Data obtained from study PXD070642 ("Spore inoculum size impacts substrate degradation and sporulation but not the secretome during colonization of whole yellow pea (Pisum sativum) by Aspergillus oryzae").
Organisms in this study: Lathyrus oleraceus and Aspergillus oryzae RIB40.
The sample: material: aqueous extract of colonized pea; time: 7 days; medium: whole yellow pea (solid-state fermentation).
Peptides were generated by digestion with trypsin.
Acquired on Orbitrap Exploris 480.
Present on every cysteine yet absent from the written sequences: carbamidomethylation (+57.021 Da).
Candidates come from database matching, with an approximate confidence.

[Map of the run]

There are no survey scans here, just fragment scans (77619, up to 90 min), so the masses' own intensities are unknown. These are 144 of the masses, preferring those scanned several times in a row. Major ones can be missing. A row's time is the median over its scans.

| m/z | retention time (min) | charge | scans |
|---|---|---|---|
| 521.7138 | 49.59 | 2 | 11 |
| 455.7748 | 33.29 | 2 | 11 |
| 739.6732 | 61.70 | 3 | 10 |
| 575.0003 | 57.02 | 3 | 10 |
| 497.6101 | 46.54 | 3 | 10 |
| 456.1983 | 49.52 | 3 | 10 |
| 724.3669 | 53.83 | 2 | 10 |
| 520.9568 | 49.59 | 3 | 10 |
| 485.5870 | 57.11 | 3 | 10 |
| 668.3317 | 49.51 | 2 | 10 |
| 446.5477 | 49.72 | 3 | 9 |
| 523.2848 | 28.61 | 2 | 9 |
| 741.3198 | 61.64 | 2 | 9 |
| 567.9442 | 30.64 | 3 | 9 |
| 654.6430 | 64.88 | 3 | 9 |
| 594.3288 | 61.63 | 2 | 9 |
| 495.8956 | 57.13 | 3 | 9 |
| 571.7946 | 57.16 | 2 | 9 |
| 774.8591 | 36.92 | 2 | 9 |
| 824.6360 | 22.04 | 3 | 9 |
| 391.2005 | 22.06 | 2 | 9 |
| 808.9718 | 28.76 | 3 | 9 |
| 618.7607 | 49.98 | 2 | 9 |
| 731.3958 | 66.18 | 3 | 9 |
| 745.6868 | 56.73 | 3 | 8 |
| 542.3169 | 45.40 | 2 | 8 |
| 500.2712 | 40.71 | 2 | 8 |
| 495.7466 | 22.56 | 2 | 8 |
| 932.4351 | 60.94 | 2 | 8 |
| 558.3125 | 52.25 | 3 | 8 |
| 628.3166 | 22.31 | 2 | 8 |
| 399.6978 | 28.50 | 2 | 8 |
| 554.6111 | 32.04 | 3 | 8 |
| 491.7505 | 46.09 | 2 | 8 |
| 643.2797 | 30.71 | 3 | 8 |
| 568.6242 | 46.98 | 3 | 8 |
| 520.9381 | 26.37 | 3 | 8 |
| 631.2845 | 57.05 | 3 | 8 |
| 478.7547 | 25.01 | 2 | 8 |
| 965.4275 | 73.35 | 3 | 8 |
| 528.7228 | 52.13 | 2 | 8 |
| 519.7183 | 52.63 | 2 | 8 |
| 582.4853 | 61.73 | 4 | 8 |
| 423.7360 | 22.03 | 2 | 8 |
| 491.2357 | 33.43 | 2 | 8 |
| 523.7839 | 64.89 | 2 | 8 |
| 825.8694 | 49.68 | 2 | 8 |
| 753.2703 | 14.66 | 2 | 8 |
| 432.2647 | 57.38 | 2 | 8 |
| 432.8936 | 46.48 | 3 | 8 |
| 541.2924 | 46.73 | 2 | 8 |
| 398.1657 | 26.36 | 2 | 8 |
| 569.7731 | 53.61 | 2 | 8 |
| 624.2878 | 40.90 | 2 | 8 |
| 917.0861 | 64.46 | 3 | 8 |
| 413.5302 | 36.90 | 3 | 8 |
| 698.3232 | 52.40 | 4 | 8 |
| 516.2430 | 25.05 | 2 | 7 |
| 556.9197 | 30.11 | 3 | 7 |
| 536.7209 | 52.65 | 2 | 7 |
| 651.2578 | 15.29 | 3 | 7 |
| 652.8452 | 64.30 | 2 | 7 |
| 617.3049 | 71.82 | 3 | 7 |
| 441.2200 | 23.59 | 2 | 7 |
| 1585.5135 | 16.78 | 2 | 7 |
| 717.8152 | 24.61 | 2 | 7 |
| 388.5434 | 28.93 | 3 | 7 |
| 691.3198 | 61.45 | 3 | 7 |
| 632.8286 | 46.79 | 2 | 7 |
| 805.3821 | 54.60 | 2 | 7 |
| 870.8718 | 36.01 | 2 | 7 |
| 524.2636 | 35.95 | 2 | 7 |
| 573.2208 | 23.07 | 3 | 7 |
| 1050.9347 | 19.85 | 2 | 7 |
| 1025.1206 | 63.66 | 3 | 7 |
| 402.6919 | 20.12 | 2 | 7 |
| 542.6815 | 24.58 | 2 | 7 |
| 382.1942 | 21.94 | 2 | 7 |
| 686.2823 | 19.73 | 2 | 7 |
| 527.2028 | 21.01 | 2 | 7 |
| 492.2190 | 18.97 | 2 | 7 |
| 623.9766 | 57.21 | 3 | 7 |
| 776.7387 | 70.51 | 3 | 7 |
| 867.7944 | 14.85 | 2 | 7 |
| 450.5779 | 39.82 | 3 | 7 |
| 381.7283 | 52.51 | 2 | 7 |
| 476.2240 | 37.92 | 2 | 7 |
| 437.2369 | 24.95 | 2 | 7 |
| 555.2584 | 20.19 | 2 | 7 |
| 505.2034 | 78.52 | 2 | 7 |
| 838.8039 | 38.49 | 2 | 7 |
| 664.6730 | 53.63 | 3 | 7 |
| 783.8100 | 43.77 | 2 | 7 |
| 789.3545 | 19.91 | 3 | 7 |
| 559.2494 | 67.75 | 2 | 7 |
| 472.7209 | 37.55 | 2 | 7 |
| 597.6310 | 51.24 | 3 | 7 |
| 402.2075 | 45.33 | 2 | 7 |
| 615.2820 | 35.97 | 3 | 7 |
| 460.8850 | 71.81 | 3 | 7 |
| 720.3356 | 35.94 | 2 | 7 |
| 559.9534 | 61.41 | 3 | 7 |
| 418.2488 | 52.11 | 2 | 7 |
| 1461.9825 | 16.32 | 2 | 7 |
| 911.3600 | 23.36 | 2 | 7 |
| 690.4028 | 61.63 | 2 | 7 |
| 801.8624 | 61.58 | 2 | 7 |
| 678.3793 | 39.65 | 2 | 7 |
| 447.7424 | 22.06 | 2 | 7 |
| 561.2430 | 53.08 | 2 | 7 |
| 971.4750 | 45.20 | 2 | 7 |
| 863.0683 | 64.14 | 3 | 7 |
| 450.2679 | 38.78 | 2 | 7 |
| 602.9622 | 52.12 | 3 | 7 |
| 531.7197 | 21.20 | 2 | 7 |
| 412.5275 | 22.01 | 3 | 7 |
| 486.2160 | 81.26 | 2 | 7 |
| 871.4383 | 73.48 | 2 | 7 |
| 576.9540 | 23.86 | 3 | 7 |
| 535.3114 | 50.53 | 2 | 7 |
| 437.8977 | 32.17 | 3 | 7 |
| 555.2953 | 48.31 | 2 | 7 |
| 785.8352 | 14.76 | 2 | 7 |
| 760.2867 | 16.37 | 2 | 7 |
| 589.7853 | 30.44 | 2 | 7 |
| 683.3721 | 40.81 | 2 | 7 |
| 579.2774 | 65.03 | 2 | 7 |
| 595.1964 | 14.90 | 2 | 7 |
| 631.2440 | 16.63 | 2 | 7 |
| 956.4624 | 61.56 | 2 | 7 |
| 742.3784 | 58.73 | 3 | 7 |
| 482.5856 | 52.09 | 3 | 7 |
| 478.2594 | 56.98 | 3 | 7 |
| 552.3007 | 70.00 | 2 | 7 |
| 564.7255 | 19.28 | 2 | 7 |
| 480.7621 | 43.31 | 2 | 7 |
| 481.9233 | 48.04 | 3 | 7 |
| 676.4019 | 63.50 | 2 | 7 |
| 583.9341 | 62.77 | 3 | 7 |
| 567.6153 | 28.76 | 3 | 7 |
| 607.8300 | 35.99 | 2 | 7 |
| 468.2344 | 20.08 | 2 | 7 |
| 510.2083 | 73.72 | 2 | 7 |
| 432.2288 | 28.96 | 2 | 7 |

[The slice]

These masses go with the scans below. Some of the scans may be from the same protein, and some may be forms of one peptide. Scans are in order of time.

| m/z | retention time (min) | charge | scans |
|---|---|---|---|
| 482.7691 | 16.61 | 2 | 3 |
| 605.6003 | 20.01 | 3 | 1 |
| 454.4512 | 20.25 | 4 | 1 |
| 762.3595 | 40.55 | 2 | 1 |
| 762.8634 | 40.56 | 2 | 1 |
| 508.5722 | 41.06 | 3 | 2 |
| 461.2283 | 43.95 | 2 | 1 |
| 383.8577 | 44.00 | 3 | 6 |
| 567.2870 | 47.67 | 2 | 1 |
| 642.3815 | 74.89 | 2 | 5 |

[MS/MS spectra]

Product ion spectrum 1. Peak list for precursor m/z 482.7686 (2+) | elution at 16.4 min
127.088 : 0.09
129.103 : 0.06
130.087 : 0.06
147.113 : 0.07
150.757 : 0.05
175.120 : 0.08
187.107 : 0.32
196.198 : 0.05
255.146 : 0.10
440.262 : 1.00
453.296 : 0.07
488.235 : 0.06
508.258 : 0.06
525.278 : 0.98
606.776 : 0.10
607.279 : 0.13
Identified fragments:
175.120,y1
440.262,y4
525.278,b5
255.146,y2-NH3
508.258,b5-NH3
Plausible peptides: {"RVPGDPAPR": "90%"}
Source protein: DNA, SC003 (AO090003000270, Q2ULU0)

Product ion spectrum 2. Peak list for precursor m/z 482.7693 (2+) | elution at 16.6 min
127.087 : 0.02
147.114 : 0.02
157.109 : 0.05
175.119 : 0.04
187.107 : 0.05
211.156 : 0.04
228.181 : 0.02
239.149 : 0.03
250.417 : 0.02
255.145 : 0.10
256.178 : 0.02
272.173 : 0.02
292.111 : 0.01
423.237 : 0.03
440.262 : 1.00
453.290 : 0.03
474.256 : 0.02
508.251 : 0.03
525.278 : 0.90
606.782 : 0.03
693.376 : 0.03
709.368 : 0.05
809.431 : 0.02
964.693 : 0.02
Same precursor as scan 1 and at about the same time. Shared peaks include that scan's b5, y1 and y4.
Identified fragments:
175.119,y1
272.173,y2
440.262,y4
709.368,y7
256.178,b2
525.278,b5
693.376,b7
157.109,y1-H2O
255.145,y2-NH3
423.237,y4-NH3
239.149,b2-NH3
508.251,b5-NH3
228.181,a2
474.256,p-NH3++
Plausible peptides: {"RVPGDPAPR": "99%"}
Source protein: DNA, SC003 (AO090003000270, Q2ULU0)

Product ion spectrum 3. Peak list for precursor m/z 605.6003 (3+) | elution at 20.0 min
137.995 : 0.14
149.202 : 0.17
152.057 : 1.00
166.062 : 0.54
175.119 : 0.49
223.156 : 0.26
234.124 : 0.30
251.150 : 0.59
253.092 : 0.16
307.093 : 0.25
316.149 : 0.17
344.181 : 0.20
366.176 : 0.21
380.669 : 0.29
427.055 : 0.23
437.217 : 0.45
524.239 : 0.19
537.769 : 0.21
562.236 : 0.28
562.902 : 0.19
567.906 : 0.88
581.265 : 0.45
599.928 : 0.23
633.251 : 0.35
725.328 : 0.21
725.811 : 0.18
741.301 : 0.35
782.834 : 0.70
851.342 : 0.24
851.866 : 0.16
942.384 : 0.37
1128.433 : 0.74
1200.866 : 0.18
Identified fragments:
175.119,y1
524.239,y4
581.265,y5
741.301,y6
942.384,y8
1128.433,y10
633.251,y11++
782.834,y14++
851.342,y15++
567.906,y15+++
251.150,b2
366.176,b3
344.181,b6++
437.217,b8++
223.156,a2
599.928,p-NH3+++
253.092,internal-HD
Plausible peptides: {"IHDIAHGESNCGYADR": "99%"}
Source protein: DNA, SC003 (AO090003001523, Q2UIQ4)

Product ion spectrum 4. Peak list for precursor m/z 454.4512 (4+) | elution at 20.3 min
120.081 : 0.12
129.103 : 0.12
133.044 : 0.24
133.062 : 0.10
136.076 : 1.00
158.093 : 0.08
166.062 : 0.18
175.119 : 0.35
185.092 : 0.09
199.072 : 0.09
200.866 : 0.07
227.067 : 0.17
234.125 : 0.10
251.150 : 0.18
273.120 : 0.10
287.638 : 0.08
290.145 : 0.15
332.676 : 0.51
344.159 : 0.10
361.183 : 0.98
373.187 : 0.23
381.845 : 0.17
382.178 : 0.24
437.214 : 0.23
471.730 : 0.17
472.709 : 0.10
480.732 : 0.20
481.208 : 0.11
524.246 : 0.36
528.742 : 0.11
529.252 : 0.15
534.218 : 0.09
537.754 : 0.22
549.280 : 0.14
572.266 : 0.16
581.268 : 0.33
Same neutral mass as scan 3, at another charge and at about the same time. Recurring here: that scan's b2, b8++, y1, y4 and y5.
Identified fragments:
175.119,y1
290.145,y2
361.183,y3
524.246,y4
581.268,y5
251.150,b2
437.214,b8++
480.732,b9++
537.754,b10++
158.093,y1-NH3
273.120,y2-NH3
344.159,y3-NH3
471.730,b9-H2O++
528.742,b10-H2O++
133.044,immonium C(cam)
136.076,immonium Y
Plausible peptides: {"IHDIAHGESNCGYADR": "99%"}
Source protein: DNA, SC003 (AO090003001523, Q2UIQ4)

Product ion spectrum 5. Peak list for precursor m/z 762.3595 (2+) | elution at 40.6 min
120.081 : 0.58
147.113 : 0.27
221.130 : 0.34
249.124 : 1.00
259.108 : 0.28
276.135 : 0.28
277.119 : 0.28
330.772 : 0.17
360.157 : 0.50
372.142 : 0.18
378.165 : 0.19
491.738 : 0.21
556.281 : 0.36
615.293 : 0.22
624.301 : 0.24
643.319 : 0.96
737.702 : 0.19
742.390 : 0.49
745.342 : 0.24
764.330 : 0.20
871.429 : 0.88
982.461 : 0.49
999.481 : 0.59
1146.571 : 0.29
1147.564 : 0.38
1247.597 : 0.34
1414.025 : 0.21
Identified fragments:
147.113,y1
556.281,y5
643.319,y6
742.390,y7
871.429,y8
999.481,y9
1146.571,y10
1247.597,y11
624.301,y11++
277.119,b2
378.165,b3
982.461,y9-NH3
491.738,y9-NH3++
615.293,y11-H2O++
259.108,b2-H2O
360.157,b3-H2O
764.330,b6-H2O
249.124,a2
276.135,internal-FQ
120.081,immonium F
1147.564,y10 M+1
Plausible peptides: {"EFTFQEVSGHNTK": "99%"}
Source protein: DNA, SC003 (AO090003000270, Q2ULU0)

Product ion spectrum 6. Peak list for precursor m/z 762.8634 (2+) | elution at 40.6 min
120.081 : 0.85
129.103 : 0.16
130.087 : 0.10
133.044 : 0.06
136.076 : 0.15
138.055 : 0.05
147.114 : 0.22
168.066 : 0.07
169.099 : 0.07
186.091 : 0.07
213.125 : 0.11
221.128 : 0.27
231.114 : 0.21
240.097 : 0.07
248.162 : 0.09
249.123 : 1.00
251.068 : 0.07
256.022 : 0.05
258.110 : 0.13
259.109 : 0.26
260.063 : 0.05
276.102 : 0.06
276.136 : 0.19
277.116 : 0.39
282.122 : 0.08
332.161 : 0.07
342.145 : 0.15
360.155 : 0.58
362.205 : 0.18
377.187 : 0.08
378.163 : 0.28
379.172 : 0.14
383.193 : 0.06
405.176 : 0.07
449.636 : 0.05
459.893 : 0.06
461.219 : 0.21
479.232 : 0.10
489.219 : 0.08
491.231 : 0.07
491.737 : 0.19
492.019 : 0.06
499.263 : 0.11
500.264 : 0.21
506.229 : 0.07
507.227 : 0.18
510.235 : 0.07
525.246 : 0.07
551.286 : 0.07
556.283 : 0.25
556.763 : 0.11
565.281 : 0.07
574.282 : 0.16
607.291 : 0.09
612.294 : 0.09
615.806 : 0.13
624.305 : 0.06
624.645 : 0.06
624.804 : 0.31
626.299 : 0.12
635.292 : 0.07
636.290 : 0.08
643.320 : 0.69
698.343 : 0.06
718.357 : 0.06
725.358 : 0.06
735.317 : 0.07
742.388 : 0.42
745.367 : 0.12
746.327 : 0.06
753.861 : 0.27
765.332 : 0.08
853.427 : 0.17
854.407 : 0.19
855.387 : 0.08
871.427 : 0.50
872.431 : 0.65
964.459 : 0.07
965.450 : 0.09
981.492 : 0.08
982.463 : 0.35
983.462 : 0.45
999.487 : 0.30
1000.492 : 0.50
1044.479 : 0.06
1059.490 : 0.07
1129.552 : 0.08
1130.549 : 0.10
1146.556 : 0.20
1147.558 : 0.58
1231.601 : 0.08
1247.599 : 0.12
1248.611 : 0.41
Identified fragments:
147.114,y1
248.162,y2
362.205,y3
499.263,y4
556.283,y5
643.320,y6
742.388,y7
871.427,y8
999.487,y9
1146.556,y10
1247.599,y11
624.305,y11++
277.116,b2
378.163,b3
129.103,y1-H2O
130.087,y1-NH3
626.299,y6-NH3
725.358,y7-NH3
853.427,y8-H2O
854.407,y8-NH3
981.492,y9-H2O
982.463,y9-NH3
491.737,y9-NH3++
259.109,b2-H2O
360.155,b3-H2O
507.227,b4-H2O
635.292,b5-H2O
249.123,a2
753.861,p-NH3++
240.097,internal-QE-H2O
258.110,internal-QE
276.136,internal-FQ
282.122,internal-SGH
405.176,internal-FQE
506.229,internal-TFQE
120.081,immonium F
500.264,y4 M+1
624.804,y11++ M+1
636.290,b5-H2O M+1
872.431,y8 M+1
983.462,y9-NH3 M+1
1000.492,y9 M+1
1147.558,y10 M+1
1248.611,y11 M+1
Plausible peptides: {"EFTFQEVSGHNTK as its M+1 isotope": "99%"}
Source protein: DNA, SC003 (AO090003000270, Q2ULU0)

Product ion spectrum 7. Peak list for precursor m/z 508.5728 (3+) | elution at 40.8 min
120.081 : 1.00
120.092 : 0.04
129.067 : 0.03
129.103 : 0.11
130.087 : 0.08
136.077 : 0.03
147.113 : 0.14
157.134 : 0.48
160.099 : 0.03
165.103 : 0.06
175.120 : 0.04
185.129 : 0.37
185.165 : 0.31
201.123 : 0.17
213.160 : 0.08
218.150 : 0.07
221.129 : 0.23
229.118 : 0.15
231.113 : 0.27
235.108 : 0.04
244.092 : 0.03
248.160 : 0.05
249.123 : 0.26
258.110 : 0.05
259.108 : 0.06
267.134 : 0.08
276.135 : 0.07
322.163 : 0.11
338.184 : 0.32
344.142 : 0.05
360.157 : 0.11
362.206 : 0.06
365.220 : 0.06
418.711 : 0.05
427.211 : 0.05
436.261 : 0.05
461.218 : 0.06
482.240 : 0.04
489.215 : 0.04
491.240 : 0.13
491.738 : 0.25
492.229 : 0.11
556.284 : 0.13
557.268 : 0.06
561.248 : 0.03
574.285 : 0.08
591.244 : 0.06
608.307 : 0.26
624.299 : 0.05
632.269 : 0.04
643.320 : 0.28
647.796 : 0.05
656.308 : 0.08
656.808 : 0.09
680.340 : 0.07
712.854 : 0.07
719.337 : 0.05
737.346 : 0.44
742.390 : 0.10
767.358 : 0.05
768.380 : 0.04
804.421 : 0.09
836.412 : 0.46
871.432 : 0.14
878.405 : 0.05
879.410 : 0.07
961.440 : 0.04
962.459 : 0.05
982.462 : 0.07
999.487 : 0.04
Same neutral mass as scan 5, in a different charge state and at about the same time. The peaks in common include scan 5's y1, y5, y6, y7, y8, y9 and y11++.
Identified fragments:
147.113,y1
248.160,y2
362.206,y3
556.284,y5
643.320,y6
322.163,y6++
742.390,y7
871.432,y8
999.487,y9
624.299,y11++
129.103,y1-H2O
130.087,y1-NH3
482.240,y4-NH3
427.211,y8-H2O++
982.462,y9-NH3
491.240,y9-H2O++
491.738,y9-NH3++
259.108,b2-H2O
360.157,b3-H2O
249.123,a2
120.081,immonium F
Plausible peptides: {"EFTFQEVSGHNTK": "99%"}
Source protein: DNA, SC003 (AO090003000270, Q2ULU0)

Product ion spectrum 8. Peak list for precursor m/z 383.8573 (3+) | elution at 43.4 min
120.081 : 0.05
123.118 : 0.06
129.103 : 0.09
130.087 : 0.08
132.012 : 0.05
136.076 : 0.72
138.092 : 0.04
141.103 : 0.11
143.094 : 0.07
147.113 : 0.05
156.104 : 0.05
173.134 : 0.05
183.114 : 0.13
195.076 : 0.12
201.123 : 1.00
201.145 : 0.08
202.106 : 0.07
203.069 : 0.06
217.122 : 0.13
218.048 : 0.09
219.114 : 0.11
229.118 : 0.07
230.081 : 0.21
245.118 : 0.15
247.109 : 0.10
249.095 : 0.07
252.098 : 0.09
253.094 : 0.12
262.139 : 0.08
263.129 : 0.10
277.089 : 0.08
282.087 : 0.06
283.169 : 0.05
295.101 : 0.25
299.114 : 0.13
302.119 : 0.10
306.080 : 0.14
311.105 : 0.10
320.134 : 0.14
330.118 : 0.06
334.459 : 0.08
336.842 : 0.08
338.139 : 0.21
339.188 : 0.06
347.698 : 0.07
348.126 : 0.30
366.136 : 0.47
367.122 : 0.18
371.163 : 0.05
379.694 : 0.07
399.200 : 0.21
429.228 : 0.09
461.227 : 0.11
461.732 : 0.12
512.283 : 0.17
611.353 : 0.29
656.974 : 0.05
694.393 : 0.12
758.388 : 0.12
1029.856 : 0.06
Identified fragments:
147.113,y1
262.139,y2
399.200,y3
512.283,y4
611.353,y5
758.388,y6
379.694,y6++
461.227,y7++
229.118,b2
129.103,y1-H2O
130.087,y1-NH3
245.118,y2-NH3
694.393,y6-CH4SO
347.698,y6-CH4SO++
429.228,y7-CH4SO++
201.123,a2
136.076,immonium Y
461.732,y7++ M+1
Plausible peptides: {"DLYM[Oxidation]VIHDK": "99%"}
Source protein: DNA, SC003 (AO090003000270, Q2ULU0)

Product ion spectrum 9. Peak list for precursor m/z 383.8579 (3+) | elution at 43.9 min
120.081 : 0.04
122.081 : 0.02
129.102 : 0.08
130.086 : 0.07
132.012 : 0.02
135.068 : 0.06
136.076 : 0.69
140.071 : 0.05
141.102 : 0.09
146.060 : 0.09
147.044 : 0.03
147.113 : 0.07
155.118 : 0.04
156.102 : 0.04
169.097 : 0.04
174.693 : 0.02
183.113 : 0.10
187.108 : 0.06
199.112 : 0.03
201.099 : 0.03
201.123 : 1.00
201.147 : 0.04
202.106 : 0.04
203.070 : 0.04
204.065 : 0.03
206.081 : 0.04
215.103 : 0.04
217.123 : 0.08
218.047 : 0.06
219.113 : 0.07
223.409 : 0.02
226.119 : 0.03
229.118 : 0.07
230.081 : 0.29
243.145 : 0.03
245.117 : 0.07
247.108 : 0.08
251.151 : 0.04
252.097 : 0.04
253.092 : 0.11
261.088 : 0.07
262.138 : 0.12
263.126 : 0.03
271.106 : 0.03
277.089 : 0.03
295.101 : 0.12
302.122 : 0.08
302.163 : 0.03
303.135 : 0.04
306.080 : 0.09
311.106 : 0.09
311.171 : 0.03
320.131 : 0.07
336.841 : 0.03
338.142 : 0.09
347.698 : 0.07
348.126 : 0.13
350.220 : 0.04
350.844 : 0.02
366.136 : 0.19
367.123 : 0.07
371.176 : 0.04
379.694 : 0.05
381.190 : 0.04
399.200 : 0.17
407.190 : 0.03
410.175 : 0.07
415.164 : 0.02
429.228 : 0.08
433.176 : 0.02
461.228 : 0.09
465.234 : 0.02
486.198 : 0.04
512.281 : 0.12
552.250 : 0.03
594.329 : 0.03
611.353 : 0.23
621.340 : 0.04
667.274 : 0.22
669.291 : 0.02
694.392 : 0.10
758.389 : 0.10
Same precursor as scan 8 and at about the same time. Recurring here: that scan's y1, y2, y3, y4, y5, y6, y6++ and y7++.
Identified fragments:
147.113,y1
262.138,y2
399.200,y3
512.281,y4
611.353,y5
758.389,y6
379.694,y6++
461.228,y7++
229.118,b2
129.102,y1-H2O
130.086,y1-NH3
245.117,y2-NH3
381.190,y3-H2O
594.329,y5-NH3
694.392,y6-CH4SO
347.698,y6-CH4SO++
429.228,y7-CH4SO++
201.123,a2
251.151,internal-IH
253.092,internal-HD
311.106,internal-YM[Oxidation]
350.220,internal-VIH
410.175,internal-YM[Oxidation]V
136.076,immonium Y
Plausible peptides: {"DLYM[Oxidation]VIHDK": "99%"}
Source protein: DNA, SC003 (AO090003000270, Q2ULU0)

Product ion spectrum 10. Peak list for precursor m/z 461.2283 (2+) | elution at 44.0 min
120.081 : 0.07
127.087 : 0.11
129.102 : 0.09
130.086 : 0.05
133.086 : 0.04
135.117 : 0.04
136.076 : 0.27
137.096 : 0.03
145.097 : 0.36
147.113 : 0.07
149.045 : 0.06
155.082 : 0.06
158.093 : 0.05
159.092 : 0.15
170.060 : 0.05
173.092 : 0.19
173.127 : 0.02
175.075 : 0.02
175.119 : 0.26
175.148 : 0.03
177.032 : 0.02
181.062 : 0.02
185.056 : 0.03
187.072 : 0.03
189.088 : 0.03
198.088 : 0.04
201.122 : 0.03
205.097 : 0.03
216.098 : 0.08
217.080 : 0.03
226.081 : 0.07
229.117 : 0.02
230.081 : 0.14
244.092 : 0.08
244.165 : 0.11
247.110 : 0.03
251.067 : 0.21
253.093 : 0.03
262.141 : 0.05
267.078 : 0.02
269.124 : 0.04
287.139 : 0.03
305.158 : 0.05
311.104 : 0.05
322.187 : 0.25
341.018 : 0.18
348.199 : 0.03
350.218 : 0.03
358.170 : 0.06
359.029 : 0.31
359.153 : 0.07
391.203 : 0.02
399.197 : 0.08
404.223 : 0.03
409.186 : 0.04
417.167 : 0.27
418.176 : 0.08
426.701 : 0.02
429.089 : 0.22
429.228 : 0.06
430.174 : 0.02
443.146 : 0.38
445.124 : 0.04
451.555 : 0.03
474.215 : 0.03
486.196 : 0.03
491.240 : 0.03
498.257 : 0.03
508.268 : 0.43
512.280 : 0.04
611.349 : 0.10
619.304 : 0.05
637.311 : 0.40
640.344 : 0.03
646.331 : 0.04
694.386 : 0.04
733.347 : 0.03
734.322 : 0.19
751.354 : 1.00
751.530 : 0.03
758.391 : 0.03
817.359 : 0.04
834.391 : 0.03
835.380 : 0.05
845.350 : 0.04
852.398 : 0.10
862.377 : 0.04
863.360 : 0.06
Against scan 8, the neutral mass is about 228.11 Da lighter. The peaks in common include scan 8's y1, y2, y3, y4, y5 and y6.
Identified fragments:
147.113,y1
262.141,y2
399.197,y3
512.280,y4
611.349,y5
758.391,y6
311.104,b2
129.102,y1-H2O
130.086,y1-NH3
694.386,y6-CH4SO
429.228,p-CH4SO++
136.076,immonium Y
Plausible peptides: {"YM[Oxidation]VIHDK": "90%"}
Source protein: DNA, SC003 (AO090003000270, Q2ULU0)

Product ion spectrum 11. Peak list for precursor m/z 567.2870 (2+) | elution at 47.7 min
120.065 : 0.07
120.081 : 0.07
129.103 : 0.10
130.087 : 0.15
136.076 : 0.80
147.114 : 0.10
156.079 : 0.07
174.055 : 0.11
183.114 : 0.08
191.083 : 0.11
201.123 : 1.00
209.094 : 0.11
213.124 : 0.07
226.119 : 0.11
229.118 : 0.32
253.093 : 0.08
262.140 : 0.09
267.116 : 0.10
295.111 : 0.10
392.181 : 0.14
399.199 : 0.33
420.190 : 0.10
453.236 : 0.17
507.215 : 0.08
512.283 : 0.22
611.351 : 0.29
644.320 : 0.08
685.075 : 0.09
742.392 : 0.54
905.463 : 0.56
Relative to scan 8, this peptide measures about 15.99 Da lighter. Recurring here: scan 8's b2, y1, y2, y3, y4 and y5. Shifted by that mass, divided by the ion's charge: scan 8's y6 to 742.392, y7++ to 453.236.
Identified fragments:
147.114,y1
262.140,y2
399.199,y3
512.283,y4
611.351,y5
742.392,y6
905.463,y7
453.236,y7++
229.118,b2
392.181,b3
129.103,y1-H2O
130.087,y1-NH3
201.123,a2
253.093,internal-HD
267.116,internal-YM-CO
295.111,internal-YM
136.076,immonium Y
Plausible peptides: {"DLYMVIHDK": "99%"}
Source protein: DNA, SC003 (AO090003000270, Q2ULU0)

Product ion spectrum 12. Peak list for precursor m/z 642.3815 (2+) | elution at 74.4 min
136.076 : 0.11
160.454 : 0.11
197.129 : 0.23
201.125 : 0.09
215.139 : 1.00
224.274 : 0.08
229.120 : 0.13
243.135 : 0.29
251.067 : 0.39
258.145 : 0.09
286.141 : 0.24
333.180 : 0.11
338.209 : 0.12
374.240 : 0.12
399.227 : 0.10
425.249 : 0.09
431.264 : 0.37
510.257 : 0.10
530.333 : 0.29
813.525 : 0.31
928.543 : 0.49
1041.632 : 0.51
Identified fragments:
374.240,y3
431.264,y4
530.333,y5
813.525,y8
928.543,y9
1041.632,y10
243.135,b2
338.209,b3-H2O
510.257,b5-H2O
215.139,a2
201.125,internal-LD-CO
229.120,internal-LD
286.141,internal-LDG
399.227,internal-ILDG
Plausible peptides: {"EILDGLLVGNLK": "99%"}
Source protein: DNA, SC003 (AO090003000270, Q2ULU0)

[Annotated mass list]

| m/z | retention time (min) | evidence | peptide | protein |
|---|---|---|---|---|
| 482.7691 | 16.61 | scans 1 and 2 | RVPGDPAPR | DNA, SC003 (Q2ULU0) |
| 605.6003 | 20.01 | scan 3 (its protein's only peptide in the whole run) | IHDIAHGESNCGYADR | DNA, SC003 (Q2UIQ4) (rests on one peptide) |
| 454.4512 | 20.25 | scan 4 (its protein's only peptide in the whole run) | IHDIAHGESNCGYADR | DNA, SC003 (Q2UIQ4) (rests on one peptide) |
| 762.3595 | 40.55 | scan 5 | EFTFQEVSGHNTK | DNA, SC003 (Q2ULU0) |
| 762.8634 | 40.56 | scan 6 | EFTFQEVSGHNTK as its M+1 isotope | DNA, SC003 (Q2ULU0) |
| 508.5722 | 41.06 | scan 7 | EFTFQEVSGHNTK | DNA, SC003 (Q2ULU0) |
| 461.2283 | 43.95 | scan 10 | YM[Oxidation]VIHDK | DNA, SC003 (Q2ULU0) |
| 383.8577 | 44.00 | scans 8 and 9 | DLYM[Oxidation]VIHDK | DNA, SC003 (Q2ULU0) |
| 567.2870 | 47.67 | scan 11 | DLYMVIHDK | DNA, SC003 (Q2ULU0) |
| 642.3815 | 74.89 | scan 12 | EILDGLLVGNLK | DNA, SC003 (Q2ULU0) |

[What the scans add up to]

- Scans 1, 2, 5, 6, 7, 8, 9, 10, 11 and 12: 5 peptides of DNA, SC003 (AO090003000270, Q2ULU0). These scans cover residues 6-18, 20-28 and 69-89 of its 137 residues.